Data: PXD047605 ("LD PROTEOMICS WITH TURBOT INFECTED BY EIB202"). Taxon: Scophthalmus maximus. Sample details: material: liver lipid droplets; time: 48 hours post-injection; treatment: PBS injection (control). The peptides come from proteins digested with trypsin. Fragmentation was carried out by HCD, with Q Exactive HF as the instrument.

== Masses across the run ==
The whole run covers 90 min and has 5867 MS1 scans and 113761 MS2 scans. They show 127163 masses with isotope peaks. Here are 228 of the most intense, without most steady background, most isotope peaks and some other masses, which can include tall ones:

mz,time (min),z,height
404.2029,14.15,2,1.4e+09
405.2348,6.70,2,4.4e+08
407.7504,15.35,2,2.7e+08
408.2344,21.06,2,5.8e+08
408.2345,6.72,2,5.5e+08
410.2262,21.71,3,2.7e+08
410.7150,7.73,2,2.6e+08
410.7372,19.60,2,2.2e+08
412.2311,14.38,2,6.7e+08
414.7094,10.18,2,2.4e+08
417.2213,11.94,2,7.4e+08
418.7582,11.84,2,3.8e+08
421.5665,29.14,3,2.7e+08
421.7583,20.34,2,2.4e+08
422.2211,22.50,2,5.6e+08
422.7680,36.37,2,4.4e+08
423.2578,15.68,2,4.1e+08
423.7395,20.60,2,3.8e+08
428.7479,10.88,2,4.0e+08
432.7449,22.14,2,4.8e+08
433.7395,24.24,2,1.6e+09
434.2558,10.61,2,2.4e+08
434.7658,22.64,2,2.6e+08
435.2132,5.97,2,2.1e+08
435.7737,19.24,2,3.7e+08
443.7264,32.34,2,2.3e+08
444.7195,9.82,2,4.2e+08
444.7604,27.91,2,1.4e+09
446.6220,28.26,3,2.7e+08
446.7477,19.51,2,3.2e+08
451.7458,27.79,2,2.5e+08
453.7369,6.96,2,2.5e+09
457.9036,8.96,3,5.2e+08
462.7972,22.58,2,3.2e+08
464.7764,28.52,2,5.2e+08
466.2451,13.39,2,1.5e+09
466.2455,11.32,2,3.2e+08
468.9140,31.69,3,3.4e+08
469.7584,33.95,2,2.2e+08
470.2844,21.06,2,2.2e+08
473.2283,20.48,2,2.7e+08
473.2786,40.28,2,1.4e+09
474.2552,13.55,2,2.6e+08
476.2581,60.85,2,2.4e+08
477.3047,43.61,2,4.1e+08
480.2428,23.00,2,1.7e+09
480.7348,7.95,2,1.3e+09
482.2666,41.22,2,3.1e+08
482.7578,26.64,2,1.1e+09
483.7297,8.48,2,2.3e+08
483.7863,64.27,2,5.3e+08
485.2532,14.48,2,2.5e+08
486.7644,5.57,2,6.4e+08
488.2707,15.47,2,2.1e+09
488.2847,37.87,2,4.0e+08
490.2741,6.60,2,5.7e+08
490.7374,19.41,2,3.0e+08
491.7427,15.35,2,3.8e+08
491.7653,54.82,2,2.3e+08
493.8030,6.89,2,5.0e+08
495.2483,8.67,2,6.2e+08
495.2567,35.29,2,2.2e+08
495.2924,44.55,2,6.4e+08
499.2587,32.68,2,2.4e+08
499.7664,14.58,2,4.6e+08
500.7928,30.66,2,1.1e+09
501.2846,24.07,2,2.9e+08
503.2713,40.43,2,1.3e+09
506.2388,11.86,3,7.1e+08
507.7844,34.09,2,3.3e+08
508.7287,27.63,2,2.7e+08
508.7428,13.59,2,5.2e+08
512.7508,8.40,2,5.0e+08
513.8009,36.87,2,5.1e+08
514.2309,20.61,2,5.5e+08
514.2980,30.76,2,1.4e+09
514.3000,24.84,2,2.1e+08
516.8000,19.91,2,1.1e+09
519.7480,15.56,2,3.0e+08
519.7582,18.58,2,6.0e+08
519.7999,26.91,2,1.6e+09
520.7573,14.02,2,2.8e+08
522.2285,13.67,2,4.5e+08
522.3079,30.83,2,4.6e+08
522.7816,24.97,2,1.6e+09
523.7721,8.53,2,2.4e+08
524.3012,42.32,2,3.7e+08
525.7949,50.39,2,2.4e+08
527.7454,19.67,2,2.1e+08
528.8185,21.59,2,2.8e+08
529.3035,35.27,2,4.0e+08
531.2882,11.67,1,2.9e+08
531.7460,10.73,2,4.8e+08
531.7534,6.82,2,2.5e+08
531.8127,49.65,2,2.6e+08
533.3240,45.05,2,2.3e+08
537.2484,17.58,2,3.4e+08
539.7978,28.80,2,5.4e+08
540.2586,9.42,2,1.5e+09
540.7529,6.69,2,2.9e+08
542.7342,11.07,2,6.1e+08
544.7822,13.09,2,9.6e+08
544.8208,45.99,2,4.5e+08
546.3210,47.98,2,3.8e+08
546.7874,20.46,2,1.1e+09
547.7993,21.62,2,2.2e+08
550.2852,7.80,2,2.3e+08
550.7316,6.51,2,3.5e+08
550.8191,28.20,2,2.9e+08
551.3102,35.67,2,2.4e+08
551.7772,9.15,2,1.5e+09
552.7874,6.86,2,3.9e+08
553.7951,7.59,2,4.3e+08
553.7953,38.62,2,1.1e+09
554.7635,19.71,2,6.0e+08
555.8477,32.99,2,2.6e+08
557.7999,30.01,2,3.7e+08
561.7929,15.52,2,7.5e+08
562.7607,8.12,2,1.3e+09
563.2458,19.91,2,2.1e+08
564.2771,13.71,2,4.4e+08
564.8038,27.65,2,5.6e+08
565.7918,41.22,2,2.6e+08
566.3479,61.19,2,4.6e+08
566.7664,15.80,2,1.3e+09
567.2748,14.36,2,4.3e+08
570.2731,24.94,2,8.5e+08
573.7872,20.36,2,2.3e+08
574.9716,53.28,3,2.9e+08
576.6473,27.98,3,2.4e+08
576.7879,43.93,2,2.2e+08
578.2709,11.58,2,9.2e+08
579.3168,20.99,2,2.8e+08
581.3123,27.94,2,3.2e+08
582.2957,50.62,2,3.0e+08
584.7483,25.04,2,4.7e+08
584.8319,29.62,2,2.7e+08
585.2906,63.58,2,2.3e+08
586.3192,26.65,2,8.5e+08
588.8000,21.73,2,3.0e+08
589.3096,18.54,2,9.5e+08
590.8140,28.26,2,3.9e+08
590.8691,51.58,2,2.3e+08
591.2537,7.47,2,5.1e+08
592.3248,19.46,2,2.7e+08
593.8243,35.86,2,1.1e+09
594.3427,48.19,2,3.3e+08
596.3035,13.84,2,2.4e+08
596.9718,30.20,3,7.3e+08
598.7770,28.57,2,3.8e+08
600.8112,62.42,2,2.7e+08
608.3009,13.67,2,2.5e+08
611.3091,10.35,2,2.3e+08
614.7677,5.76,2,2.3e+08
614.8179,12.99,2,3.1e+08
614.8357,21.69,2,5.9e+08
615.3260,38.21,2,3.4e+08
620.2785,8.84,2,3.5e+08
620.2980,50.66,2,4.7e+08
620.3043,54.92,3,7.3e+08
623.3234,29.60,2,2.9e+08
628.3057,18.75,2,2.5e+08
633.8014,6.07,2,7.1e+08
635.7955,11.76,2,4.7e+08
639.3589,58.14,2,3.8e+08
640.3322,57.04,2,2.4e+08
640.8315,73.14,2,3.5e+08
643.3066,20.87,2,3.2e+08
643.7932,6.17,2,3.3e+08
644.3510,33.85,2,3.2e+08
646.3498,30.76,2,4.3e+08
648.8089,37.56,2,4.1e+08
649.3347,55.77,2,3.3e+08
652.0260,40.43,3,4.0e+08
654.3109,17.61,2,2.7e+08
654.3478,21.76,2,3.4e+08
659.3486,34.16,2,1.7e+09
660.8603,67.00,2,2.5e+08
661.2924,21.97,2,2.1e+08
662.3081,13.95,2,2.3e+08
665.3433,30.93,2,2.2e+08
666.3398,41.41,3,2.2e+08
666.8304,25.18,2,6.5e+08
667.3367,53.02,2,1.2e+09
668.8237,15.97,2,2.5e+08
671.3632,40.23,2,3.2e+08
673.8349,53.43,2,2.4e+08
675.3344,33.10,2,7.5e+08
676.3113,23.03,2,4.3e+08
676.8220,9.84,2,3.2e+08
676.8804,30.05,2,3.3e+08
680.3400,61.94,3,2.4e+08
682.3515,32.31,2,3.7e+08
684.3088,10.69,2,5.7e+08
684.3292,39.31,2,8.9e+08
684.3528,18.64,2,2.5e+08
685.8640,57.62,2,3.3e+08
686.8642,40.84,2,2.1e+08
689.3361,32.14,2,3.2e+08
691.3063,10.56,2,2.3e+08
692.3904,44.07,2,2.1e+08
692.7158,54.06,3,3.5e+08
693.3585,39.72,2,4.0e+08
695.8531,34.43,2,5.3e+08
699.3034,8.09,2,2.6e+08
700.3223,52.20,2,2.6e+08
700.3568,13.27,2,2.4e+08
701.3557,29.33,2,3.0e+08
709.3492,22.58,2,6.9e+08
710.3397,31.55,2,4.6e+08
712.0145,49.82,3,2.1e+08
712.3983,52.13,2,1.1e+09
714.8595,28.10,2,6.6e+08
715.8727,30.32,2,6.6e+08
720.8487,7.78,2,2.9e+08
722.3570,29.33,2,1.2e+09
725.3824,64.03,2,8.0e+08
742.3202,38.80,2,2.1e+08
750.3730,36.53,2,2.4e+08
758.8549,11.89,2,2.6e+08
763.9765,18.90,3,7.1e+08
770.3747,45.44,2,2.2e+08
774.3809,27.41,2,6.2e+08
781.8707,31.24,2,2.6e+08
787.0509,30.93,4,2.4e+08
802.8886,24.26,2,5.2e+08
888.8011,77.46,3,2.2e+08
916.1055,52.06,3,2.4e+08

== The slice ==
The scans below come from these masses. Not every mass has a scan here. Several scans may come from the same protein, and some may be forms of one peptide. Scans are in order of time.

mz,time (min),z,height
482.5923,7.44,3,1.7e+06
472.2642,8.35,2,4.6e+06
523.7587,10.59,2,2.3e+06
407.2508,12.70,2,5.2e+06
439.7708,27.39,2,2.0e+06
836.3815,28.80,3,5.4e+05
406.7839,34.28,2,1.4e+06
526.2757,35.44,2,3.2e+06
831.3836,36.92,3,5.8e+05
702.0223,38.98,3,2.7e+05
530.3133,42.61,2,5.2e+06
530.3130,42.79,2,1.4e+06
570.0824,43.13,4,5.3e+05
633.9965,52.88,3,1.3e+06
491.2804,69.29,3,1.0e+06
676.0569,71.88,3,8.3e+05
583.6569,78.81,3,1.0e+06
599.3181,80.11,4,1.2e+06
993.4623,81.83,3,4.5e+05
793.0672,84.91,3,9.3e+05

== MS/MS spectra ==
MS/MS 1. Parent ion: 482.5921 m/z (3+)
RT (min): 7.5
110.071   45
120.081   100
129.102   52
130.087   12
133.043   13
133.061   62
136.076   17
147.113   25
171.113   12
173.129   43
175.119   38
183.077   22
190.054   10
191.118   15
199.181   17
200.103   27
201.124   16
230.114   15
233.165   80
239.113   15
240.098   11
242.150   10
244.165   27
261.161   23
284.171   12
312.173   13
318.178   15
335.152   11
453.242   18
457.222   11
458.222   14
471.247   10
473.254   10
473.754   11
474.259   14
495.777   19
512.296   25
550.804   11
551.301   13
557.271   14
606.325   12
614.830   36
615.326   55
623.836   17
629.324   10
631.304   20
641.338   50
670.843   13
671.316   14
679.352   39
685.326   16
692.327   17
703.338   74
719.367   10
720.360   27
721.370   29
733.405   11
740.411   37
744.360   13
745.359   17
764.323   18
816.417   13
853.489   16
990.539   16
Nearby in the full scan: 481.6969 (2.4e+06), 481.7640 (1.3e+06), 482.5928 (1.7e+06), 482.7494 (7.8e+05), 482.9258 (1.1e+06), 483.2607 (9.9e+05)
Peptide candidates:
1. AQQQHLVESLHR, probability 99%
Source protein: 54 kDa nucleoporin (nup54, A0A8D3A3J0)
Fragment annotation: 175.119 y1, 512.296 y4, 641.338 y5, 740.411 y6, 853.489 y7, 990.539 y8, 495.777 y8(2+), 623.836 y10(2+), 200.103 b2, 550.804 y9-H2O(2+), 614.830 y10-H2O(2+), 615.326 y10-NH3(2+), 679.352 y11-NH3(2+), 183.077 b2-NH3, 110.071 Imm-H, 551.301 y9-H2O(2+) isotope

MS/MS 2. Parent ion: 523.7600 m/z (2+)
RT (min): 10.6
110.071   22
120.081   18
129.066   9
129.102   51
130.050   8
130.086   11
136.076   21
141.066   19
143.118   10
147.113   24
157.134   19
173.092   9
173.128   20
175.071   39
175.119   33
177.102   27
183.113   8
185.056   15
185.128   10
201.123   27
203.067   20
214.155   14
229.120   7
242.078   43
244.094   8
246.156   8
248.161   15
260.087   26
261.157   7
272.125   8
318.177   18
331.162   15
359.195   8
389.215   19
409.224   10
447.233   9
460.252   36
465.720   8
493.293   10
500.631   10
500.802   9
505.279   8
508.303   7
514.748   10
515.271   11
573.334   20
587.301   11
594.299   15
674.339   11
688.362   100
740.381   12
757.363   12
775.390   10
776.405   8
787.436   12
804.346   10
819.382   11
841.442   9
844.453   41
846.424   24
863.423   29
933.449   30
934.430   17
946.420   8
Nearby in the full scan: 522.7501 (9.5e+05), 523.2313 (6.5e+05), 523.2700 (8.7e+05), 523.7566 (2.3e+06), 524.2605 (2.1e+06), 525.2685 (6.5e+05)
Peptide candidates:
1. DSGVDIAAGNK, probability 99%
Source protein: Trifunctional purine biosynthetic protein adenosine-3 (SMAX5B_006832, A0A2U9AWJ3)
Fragment annotation: 147.113 y1, 261.157 y2, 318.177 y3, 389.215 y4, 460.252 y5, 573.334 y6, 688.362 y7, 787.436 y8, 844.453 y9, 203.067 b2, 260.087 b3, 129.102 y1-H2O, 130.086 y1-NH3, 185.056 b2-H2O, 242.078 b3-H2O, 175.071 a2, 514.748 parent-H2O(2+), 272.125 int GVD

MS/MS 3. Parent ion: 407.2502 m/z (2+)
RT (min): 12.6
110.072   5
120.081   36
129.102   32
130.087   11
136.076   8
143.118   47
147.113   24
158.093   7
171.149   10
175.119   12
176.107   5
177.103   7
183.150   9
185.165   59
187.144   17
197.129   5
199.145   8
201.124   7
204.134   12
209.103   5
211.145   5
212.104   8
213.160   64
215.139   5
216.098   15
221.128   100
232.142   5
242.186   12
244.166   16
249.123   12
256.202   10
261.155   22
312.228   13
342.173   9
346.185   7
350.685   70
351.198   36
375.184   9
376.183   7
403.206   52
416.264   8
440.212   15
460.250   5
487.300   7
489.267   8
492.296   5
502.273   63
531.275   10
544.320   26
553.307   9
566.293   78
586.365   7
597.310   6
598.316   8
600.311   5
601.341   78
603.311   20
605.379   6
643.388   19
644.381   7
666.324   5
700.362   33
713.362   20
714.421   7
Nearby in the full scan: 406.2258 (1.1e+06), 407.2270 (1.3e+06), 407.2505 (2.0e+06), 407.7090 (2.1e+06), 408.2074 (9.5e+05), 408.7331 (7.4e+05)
Peptide candidates:
1. VLVVGGGGR, probability 99%
Source protein: Trifunctional purine biosynthetic protein adenosine-3 (SMAX5B_006832, A0A2U9AWJ3)
Fragment annotation: 175.119 y1, 232.142 y2, 346.185 y4, 403.206 y5, 502.273 y6, 601.341 y7, 714.421 y8, 213.160 b2, 312.228 b3, 158.093 y1-NH3, 185.165 a2
Likely co-fragmented peptide: LPNLDNK [z=2] - 147.113 y1, 211.145 b2, 261.155 y2, 376.183 y3, 489.267 y4, 603.311 y5, 700.362 y6

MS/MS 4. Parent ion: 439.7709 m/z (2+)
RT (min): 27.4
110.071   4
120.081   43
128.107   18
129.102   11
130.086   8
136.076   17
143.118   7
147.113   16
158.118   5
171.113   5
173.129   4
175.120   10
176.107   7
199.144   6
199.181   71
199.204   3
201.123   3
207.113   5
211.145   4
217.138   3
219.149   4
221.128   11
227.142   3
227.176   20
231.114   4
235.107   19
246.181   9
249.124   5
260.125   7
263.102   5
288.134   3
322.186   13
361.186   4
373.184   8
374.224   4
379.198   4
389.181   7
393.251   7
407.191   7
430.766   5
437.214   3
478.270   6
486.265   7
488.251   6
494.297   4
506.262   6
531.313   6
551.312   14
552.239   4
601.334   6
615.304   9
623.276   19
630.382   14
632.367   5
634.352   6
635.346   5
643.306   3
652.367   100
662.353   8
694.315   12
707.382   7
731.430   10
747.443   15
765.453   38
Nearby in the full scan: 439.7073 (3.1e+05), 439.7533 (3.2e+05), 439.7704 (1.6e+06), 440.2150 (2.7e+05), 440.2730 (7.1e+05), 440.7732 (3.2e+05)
Peptide candidates:
1. ILTGTFVK, probability 99%
Source protein: Trifunctional purine biosynthetic protein adenosine-3 (SMAX5B_006832, A0A2U9AWJ3)
Fragment annotation: 147.113 y1, 246.181 y2, 393.251 y3, 494.297 y4, 652.367 y6, 765.453 y7, 227.176 b2, 129.102 y1-H2O, 130.086 y1-NH3, 634.352 y6-H2O, 635.346 y6-NH3, 747.443 y7-H2O, 374.224 y7-H2O(2+), 199.181 a2, 430.766 parent-H2O(2+), 221.128 int TF-CO, 231.114 int TF-H2O, 249.124 int TF, 260.125 int TGT, 407.191 int TGTF, 120.081 Imm-F

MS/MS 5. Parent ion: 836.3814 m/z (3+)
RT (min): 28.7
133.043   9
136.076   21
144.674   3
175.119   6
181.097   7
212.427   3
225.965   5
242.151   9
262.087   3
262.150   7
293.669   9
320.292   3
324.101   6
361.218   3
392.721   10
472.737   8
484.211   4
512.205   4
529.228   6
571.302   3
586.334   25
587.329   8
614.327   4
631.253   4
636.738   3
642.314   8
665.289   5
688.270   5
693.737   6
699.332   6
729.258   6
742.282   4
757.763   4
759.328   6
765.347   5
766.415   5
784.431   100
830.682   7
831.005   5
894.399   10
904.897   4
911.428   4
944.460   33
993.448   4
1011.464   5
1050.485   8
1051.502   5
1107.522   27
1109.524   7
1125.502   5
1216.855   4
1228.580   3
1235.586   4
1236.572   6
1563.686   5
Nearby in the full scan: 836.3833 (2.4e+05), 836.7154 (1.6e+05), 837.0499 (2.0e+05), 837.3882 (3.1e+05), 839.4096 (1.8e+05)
Peptide candidates:
1. LQDGDLGPNTGGM[Oxidation]GAYC[Carbamidomethyl]PTPQVSR, probability 99%
Source protein: Trifunctional purine biosynthetic protein adenosine-3 (SMAX5B_006832, A0A2U9AWJ3)
Fragment annotation: 175.119 y1, 262.150 y2, 361.218 y3, 586.334 y5, 293.669 y5(2+), 784.431 y7, 392.721 y7(2+), 944.460 y8, 472.737 y8(2+), 1107.522 y9, 1235.586 y11, 904.897 y17(2+), 242.151 b2, 529.228 b5, 642.314 b6, 699.332 b7, 1011.464 b10, 1125.502 b12, 1563.686 b16, 766.415 y7-H2O, 512.205 b5-NH3, 993.448 b10-H2O, 1050.485 b11-H2O, 262.087 int GGM[Oxidation], 324.101 int YC[Carbamidomethyl], 133.043 Imm-C(cam), 136.076 Imm-Y

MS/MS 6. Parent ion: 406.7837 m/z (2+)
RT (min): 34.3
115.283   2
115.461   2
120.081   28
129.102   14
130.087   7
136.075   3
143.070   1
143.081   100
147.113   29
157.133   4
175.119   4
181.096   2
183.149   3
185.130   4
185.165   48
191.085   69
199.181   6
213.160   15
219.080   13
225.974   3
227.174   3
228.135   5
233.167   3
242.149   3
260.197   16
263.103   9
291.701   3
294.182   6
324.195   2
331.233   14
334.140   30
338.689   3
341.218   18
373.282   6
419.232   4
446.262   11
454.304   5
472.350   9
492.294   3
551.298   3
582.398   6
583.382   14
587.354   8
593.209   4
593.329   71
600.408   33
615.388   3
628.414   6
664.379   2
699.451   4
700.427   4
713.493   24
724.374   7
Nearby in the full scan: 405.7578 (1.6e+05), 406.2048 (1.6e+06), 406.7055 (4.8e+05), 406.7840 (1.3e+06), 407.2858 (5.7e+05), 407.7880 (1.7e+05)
Peptide candidates:
1. VLQVLIK, probability 95%
Source protein: 54 kDa nucleoporin (nup54, A0A8D3A3J0)
Fragment annotation: 147.113 y1, 260.197 y2, 373.282 y3, 472.350 y4, 600.408 y5, 713.493 y6, 213.160 b2, 341.218 b3, 129.102 y1-H2O, 130.087 y1-NH3, 583.382 y5-NH3, 324.195 b3-NH3, 185.165 a2, 454.304 int LQVL

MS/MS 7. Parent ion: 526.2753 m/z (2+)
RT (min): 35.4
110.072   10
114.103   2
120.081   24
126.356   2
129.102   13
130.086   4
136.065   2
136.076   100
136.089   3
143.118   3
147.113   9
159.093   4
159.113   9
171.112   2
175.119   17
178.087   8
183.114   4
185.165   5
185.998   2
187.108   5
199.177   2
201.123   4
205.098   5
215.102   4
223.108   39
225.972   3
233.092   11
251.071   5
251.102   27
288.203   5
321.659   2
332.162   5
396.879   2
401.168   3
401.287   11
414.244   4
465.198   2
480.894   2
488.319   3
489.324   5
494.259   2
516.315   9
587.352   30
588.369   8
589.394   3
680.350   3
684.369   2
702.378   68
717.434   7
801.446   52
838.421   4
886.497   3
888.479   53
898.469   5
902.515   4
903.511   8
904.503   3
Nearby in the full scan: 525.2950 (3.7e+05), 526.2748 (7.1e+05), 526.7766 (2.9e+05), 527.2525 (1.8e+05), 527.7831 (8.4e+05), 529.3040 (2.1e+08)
Peptide candidates:
1. YSVDADLLR, probability 99%
Source protein: 54 kDa nucleoporin (nup54, A0A8D3A3J0)
Fragment annotation: 175.119 y1, 288.203 y2, 401.287 y3, 516.315 y4, 587.352 y5, 702.378 y6, 801.446 y7, 888.479 y8, 251.102 b2, 465.198 b4, 684.369 y6-H2O, 233.092 b2-H2O, 332.162 b3-H2O, 223.108 a2, 159.113 int SV-CO, 187.108 int SV, 215.102 int VD, 401.168 int VDAD, 136.076 Imm-Y

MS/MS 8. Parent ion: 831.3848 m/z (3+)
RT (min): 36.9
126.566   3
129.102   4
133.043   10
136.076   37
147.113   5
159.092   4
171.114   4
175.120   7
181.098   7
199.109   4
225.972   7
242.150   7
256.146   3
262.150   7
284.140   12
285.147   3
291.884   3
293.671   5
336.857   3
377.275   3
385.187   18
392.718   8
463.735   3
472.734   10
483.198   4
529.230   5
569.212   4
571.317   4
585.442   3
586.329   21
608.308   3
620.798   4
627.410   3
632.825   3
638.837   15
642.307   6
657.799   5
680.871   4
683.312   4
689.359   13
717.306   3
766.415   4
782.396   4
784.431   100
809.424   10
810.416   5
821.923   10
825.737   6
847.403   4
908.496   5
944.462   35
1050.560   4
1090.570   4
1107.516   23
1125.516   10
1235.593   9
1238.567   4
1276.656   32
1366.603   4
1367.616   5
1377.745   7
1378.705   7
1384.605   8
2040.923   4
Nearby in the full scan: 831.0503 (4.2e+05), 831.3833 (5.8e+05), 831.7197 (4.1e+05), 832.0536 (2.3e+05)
Peptide candidates:
1. LQDGDLGPNTGGMGAYC[Carbamidomethyl]PTPQVSR isolated at M+1, probability 90%
Source protein: Trifunctional purine biosynthetic protein adenosine-3 (SMAX5B_006832, A0A2U9AWJ3)
Fragment annotation: 175.120 y1, 262.150 y2, 586.329 y5, 293.671 y5(2+), 784.431 y7, 392.718 y7(2+), 944.462 y8, 472.734 y8(2+), 1107.516 y9, 1235.593 y11, 1366.603 y12, 242.150 b2, 529.230 b5, 642.307 b6, 1125.516 b12, 1384.605 b15, 766.415 y7-H2O, 463.735 y8-H2O(2+), 1238.567 b13-H2O, 171.114 int LG, 181.098 int PT-H2O, 199.109 int PT, 133.043 Imm-C(cam), 136.076 Imm-Y, 1367.616 y12 isotope

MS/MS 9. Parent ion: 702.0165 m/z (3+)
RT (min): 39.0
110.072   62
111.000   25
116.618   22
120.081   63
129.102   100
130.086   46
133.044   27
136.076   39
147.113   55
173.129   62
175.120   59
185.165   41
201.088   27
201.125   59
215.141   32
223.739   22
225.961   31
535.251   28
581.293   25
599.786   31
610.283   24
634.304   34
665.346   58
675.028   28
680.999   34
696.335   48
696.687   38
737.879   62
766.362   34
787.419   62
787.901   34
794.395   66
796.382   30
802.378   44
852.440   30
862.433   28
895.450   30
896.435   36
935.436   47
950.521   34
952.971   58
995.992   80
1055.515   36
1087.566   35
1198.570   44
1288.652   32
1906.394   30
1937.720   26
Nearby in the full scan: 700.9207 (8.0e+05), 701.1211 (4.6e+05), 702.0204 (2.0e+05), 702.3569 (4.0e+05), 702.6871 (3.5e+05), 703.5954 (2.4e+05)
Peptide candidates:
1. ISNSEVSVSNHAILAQFC[Carbamidomethyl]K, probability 90%
Source protein: Trifunctional purine biosynthetic protein adenosine-3 (SMAX5B_006832, A0A2U9AWJ3)
Fragment annotation: 147.113 y1, 950.521 y8, 1087.566 y9, 1288.652 y11, 737.879 y13(2+), 787.419 y14(2+), 895.450 y16(2+), 995.992 y18(2+), 201.125 b2, 129.102 y1-H2O, 130.086 y1-NH3, 173.129 a2, 110.072 Imm-H, 120.081 Imm-F, 133.044 Imm-C(cam)

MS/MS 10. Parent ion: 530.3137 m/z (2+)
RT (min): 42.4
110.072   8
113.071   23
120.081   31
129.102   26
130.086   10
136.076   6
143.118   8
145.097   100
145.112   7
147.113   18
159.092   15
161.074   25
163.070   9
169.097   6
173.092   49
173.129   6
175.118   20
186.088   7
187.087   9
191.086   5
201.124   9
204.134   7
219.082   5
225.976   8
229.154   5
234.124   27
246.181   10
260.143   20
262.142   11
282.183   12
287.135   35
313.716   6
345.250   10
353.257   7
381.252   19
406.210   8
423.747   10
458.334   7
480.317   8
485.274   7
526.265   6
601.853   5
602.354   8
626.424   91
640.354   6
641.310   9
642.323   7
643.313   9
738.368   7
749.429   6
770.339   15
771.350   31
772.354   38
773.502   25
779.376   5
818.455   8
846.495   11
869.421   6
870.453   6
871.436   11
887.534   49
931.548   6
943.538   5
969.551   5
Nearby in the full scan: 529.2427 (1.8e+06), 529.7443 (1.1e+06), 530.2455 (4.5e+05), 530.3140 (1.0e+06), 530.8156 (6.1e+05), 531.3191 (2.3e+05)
Peptide candidates:
1. TANFPALVVK, probability 99%
Source protein: Trifunctional purine biosynthetic protein adenosine-3 (SMAX5B_006832, A0A2U9AWJ3)
Fragment annotation: 147.113 y1, 246.181 y2, 345.250 y3, 458.334 y4, 626.424 y6, 313.716 y6(2+), 887.534 y8, 173.092 b2, 287.135 b3, 129.102 y1-H2O, 130.086 y1-NH3, 229.154 y2-NH3, 145.097 a2, 169.097 int PA, 186.088 int AN, 282.183 int PAL, 381.252 int PALV, 480.317 int PALVV, 120.081 Imm-F

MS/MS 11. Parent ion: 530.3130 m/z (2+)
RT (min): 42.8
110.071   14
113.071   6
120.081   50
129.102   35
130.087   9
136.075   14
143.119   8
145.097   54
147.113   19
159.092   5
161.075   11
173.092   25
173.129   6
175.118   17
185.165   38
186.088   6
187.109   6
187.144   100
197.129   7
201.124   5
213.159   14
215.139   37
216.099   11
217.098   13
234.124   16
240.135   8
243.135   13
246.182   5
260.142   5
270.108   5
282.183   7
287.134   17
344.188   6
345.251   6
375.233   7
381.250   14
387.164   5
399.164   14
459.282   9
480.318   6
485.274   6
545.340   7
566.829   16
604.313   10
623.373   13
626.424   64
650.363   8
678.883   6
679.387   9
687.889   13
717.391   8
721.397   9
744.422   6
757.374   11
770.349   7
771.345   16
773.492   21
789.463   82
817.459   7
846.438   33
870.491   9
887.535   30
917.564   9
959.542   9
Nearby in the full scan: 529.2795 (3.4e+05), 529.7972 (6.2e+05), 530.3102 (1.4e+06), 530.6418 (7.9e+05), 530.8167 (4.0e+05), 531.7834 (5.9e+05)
Same precursor as scan 10 and at about the same time. The peaks in common include scan 10's b2, b3, y1, y2, y3, y6 and y8.
Peptide candidates:
1. TANFPALVVK, probability 99%
Source protein: Trifunctional purine biosynthetic protein adenosine-3 (SMAX5B_006832, A0A2U9AWJ3)
Fragment annotation: 147.113 y1, 246.182 y2, 345.251 y3, 626.424 y6, 773.492 y7, 887.535 y8, 173.092 b2, 287.134 b3, 129.102 y1-H2O, 130.087 y1-NH3, 270.108 b3-NH3, 145.097 a2, 282.183 int PAL, 381.250 int PALV, 480.318 int PALVV, 120.081 Imm-F
Likely co-fragmented peptide: KLEAAEDIAFQLSR [z=3] - 175.118 y1, 375.233 y3, 650.363 y5, 721.397 y6, 757.374 b7

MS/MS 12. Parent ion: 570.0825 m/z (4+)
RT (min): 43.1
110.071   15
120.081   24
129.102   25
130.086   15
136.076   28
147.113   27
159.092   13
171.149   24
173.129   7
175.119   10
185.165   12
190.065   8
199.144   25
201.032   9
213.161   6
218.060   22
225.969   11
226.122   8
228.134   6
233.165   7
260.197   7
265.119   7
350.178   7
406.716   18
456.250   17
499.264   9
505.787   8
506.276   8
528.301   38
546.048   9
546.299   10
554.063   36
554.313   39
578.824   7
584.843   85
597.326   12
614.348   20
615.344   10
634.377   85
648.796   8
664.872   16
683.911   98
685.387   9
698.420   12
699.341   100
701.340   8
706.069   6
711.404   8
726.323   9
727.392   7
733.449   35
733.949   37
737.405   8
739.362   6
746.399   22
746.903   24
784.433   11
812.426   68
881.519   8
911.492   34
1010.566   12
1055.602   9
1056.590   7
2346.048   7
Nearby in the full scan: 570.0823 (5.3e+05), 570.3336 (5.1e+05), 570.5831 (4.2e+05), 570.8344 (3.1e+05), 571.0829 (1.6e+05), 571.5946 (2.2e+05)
Peptide candidates:
1. RPSSAAEIVVVISNRPGVQGLK, probability 90%
Source protein: Trifunctional purine biosynthetic protein adenosine-3 (SMAX5B_006832, A0A2U9AWJ3)
Fragment annotation: 147.113 y1, 260.197 y2, 698.420 y7, 1055.602 y10, 528.301 y10(2+), 584.843 y11(2+), 634.377 y12(2+), 683.911 y13(2+), 733.449 y14(2+), 499.264 b5, 699.341 b7, 350.178 b7(2+), 812.426 b8, 406.716 b8(2+), 911.492 b9, 456.250 b9(2+), 1010.566 b10, 505.787 b10(2+), 129.102 y1-H2O, 130.086 y1-NH3, 881.519 y17-NH3(2+), 784.433 a8, 171.149 int VV-CO, 185.165 int IV-CO, 199.144 int VV, 213.161 int IV, 228.134 int VQ, 733.949 y14(2+) isotope

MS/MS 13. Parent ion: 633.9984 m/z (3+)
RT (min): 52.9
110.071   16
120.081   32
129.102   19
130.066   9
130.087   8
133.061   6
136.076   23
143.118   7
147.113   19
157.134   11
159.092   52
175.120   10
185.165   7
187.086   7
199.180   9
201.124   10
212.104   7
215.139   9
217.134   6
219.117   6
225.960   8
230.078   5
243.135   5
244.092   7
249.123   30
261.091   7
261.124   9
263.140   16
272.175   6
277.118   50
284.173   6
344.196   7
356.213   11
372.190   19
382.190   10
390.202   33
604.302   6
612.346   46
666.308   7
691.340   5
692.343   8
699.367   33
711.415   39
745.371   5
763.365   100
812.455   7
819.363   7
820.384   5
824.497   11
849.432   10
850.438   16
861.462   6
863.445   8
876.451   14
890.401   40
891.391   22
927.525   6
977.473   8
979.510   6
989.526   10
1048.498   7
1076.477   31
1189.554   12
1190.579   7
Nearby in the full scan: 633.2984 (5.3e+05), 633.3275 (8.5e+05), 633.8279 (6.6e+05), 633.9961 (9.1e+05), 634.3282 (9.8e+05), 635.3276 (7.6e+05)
Peptide candidates:
1. [Gln->pyro-Glu]-QLQAHEEAWIVGSLAHK, probability 90%
Source protein: Trifunctional purine biosynthetic protein adenosine-3 (SMAX5B_006832, A0A2U9AWJ3)
Fragment annotation: 147.113 y1, 284.173 y2, 612.346 y6, 711.415 y7, 356.213 y7(2+), 824.497 y8, 819.363 b7, 890.401 b8, 1076.477 b9, 1189.554 b10, 129.102 y1-H2O, 130.087 y1-NH3, 110.071 Imm-H, 159.092 Imm-W

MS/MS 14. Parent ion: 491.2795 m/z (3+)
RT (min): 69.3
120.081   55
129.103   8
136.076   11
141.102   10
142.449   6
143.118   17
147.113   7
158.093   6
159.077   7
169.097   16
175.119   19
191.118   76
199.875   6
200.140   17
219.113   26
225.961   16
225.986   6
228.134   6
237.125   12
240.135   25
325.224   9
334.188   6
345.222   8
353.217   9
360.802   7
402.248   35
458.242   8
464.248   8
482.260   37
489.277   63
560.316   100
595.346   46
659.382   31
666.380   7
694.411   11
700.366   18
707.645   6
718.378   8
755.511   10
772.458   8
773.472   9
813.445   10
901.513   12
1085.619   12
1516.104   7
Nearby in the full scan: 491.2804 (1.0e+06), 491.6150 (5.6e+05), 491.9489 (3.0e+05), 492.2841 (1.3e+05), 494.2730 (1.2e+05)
Peptide candidates:
1. AFPAALELVASGAVR, probability 99%
Source protein: Trifunctional purine biosynthetic protein adenosine-3 (SMAX5B_006832, A0A2U9AWJ3)
Fragment annotation: 175.119 y1, 345.222 y3, 402.248 y4, 489.277 y5, 560.316 y6, 659.382 y7, 772.458 y8, 901.513 y9, 1085.619 y11, 219.113 b2, 458.242 b5, 700.366 b7, 813.445 b8, 158.093 y1-NH3, 191.118 a2, 141.102 int PA-CO, 159.077 int AS, 169.097 int PA, 228.134 int GAV, 240.135 int PAA, 353.217 int PAAL, 482.260 int PAALE, 595.346 int PAALEL, 120.081 Imm-F

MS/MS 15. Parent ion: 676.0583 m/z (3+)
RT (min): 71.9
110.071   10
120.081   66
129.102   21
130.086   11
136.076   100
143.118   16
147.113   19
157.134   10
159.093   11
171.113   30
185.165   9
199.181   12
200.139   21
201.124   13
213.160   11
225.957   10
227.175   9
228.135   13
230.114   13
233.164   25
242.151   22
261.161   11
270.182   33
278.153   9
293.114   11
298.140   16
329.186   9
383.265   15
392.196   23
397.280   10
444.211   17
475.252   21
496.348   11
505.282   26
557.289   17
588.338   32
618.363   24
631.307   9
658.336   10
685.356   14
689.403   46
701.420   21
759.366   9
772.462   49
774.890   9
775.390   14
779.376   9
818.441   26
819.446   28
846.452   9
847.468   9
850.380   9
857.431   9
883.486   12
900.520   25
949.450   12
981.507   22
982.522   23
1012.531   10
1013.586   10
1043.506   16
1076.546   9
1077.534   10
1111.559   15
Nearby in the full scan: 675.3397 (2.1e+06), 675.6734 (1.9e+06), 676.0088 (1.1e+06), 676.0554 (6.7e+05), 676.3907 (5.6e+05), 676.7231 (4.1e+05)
Peptide candidates:
1. VAVLISGTGTNLQALIEQAK, probability 99%
Source protein: Trifunctional purine biosynthetic protein adenosine-3 (SMAX5B_006832, A0A2U9AWJ3)
Fragment annotation: 147.113 y1, 475.252 y4, 588.338 y5, 701.420 y6, 772.462 y7, 900.520 y8, 1013.586 y9, 171.113 b2, 270.182 b3, 383.265 b4, 496.348 b5, 129.102 y1-H2O, 130.086 y1-NH3, 200.139 y2-H2O, 201.124 y2-NH3, 329.186 y3-NH3, 883.486 y8-NH3, 143.118 a2, 397.280 int AVLI

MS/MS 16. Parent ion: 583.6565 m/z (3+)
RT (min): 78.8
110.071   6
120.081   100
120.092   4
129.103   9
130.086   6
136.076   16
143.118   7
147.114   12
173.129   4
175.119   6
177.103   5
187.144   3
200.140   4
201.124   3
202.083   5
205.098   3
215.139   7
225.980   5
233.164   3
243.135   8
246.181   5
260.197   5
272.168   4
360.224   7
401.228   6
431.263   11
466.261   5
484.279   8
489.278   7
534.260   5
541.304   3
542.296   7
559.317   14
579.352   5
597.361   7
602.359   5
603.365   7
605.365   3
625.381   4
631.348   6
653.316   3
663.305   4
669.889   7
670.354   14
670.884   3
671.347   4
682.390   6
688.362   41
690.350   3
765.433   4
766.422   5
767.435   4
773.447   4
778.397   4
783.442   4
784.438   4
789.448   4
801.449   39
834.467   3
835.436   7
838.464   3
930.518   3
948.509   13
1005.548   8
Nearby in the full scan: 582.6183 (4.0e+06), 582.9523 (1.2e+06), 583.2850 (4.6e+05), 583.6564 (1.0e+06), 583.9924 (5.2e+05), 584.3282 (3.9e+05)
Peptide candidates:
1. IPATTLFGFLEQANVK, probability 99%
Source protein: 54 kDa nucleoporin (nup54, A0A8D3A3J0)
Fragment annotation: 147.114 y1, 246.181 y2, 360.224 y3, 431.263 y4, 559.317 y5, 688.362 y6, 401.228 y7(2+), 1005.548 y9, 484.279 b5, 597.361 b6, 801.449 b8, 948.509 b9, 129.103 y1-H2O, 130.086 y1-NH3, 542.296 y5-NH3, 670.354 y6-H2O, 671.347 y6-NH3, 466.261 b5-H2O, 579.352 b6-H2O, 783.442 b8-H2O, 930.518 b9-H2O, 177.103 int FG-CO, 187.144 int TL-CO, 205.098 int FG, 215.139 int TL, 243.135 int LE, 631.348 int PATTLF, 120.081 Imm-F

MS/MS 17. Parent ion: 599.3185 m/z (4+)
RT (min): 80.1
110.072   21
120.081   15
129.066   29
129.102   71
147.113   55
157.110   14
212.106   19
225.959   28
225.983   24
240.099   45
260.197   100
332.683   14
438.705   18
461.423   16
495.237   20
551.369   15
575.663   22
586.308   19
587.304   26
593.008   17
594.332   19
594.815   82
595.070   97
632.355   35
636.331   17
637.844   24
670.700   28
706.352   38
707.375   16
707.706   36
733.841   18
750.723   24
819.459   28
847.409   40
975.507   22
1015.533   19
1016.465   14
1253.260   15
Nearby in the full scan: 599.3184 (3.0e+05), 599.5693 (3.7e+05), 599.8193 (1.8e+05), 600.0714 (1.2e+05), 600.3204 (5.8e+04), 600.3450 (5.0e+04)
Peptide candidates:
1. QQQDGLSHLISVIKDDLEDIK, probability 99%
Source protein: 54 kDa nucleoporin (nup54, A0A8D3A3J0)
Fragment annotation: 147.113 y1, 260.197 y2, 847.409 y7, 975.507 y8, 594.332 y10(2+), 637.844 y11(2+), 819.459 y14(2+), 575.663 y15(3+), 632.355 y17(3+), 670.700 y18(3+), 129.102 y1-H2O, 240.099 b2-NH3, 438.705 b8-H2O(2+), 495.237 b9-H2O(2+), 594.815 parent-H2O(4+), 595.070 parent-NH3(4+), 110.072 Imm-H

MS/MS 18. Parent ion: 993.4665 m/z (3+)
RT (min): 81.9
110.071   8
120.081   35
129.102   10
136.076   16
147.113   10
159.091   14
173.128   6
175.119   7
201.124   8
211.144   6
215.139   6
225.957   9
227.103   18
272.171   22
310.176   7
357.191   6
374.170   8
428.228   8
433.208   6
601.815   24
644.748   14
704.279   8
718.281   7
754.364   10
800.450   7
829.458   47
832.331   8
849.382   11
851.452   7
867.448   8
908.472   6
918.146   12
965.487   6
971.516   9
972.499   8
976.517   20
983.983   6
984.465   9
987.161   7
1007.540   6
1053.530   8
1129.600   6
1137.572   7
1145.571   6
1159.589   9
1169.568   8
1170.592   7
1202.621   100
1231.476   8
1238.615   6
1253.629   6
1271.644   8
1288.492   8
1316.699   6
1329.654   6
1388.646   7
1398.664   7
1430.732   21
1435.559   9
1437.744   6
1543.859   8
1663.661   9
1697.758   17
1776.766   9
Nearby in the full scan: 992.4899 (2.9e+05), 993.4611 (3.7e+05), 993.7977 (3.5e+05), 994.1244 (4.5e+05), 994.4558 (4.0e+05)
Peptide candidates: no confident match

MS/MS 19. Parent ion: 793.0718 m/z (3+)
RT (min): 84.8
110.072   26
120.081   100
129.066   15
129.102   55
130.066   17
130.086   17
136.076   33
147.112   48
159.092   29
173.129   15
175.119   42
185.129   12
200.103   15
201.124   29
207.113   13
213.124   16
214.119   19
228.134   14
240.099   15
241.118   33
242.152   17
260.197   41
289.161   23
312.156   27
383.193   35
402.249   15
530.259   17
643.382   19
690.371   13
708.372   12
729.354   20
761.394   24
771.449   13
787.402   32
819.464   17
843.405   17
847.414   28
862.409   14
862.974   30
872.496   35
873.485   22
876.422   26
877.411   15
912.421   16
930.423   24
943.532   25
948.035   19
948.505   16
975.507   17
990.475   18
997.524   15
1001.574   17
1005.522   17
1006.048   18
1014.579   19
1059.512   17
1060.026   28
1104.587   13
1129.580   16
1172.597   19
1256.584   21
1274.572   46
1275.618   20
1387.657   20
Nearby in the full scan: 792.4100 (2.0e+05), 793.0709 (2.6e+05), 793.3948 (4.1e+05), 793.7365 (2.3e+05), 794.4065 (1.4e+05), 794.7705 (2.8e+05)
Compared with scan 17, the neutral mass is about 17.05 Da lighter. Recurring here: scan 17's y1, y2, y7, y8 and y14(2+).
Peptide candidates:
1. [Gln->pyro-Glu]-QQQDGLSHLISVIKDDLEDIK, probability 70%
Source protein: 54 kDa nucleoporin (nup54, A0A8D3A3J0), if the peptide is right
Fragment annotation: 147.112 y1, 260.197 y2, 847.414 y7, 975.507 y8, 819.464 y14(2+), 862.974 y15(2+), 948.035 y17(2+), 1005.522 y18(2+), 240.099 b2, 990.475 b9, 1059.512 b19(2+), 129.102 y1-H2O, 130.086 y1-NH3, 787.402 parent-NH3(3+), 110.072 Imm-H

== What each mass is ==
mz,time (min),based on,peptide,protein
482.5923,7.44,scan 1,AQQQHLVESLHR,nup54
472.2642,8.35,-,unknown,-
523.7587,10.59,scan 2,DSGVDIAAGNK,Trifunctional purine biosynthetic protein adenosine-3 (A0A2U9AWJ3)
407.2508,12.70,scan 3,VLVVGGGGR,Trifunctional purine biosynthetic protein adenosine-3 (A0A2U9AWJ3)
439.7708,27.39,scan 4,ILTGTFVK,Trifunctional purine biosynthetic protein adenosine-3 (A0A2U9AWJ3)
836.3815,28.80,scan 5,LQDGDLGPNTGGM[Oxidation]GAYC[Carbamidomethyl]PTPQVSR,Trifunctional purine biosynthetic protein adenosine-3 (A0A2U9AWJ3)
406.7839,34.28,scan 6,VLQVLIK,nup54
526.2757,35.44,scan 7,YSVDADLLR,nup54
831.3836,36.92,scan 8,LQDGDLGPNTGGMGAYC[Carbamidomethyl]PTPQVSR isolated at M+1,Trifunctional purine biosynthetic protein adenosine-3 (A0A2U9AWJ3)
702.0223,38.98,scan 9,ISNSEVSVSNHAILAQFC[Carbamidomethyl]K,Trifunctional purine biosynthetic protein adenosine-3 (A0A2U9AWJ3)
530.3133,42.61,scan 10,TANFPALVVK,Trifunctional purine biosynthetic protein adenosine-3 (A0A2U9AWJ3)
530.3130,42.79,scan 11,TANFPALVVK,Trifunctional purine biosynthetic protein adenosine-3 (A0A2U9AWJ3)
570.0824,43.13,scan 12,RPSSAAEIVVVISNRPGVQGLK,Trifunctional purine biosynthetic protein adenosine-3 (A0A2U9AWJ3)
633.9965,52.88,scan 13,[Gln->pyro-Glu]-QLQAHEEAWIVGSLAHK,Trifunctional purine biosynthetic protein adenosine-3 (A0A2U9AWJ3)
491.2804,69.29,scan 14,AFPAALELVASGAVR,Trifunctional purine biosynthetic protein adenosine-3 (A0A2U9AWJ3)
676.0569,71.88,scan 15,VAVLISGTGTNLQALIEQAK,Trifunctional purine biosynthetic protein adenosine-3 (A0A2U9AWJ3)
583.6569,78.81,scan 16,IPATTLFGFLEQANVK,nup54
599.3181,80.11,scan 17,QQQDGLSHLISVIKDDLEDIK,nup54
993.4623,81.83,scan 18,unknown,-
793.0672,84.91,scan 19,[Gln->pyro-Glu]-QQQDGLSHLISVIKDDLEDIK (uncertain),"nup54, if the peptide is right"

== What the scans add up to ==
- Scans 1, 6, 7, 16 and 17: 5 peptides of 54 kDa nucleoporin (nup54, A0A8D3A3J0). These scans cover residues 303-314, 355-370, 485-491, 552-560 and 568-588 of its 606 residues. Scan 19 may belong here too.
- Scans 2, 3, 4, 5, 8, 9, 10, 11, 12, 13, 14 and 15: 10 peptides of Trifunctional purine biosynthetic protein adenosine-3 (SMAX5B_006832, A0A2U9AWJ3). These scans cover residues 5-13, 45-63, 139-148, 221-244, 439-449, 752-768, 816-857, 904-911 and 989-1003 of its 1018 residues.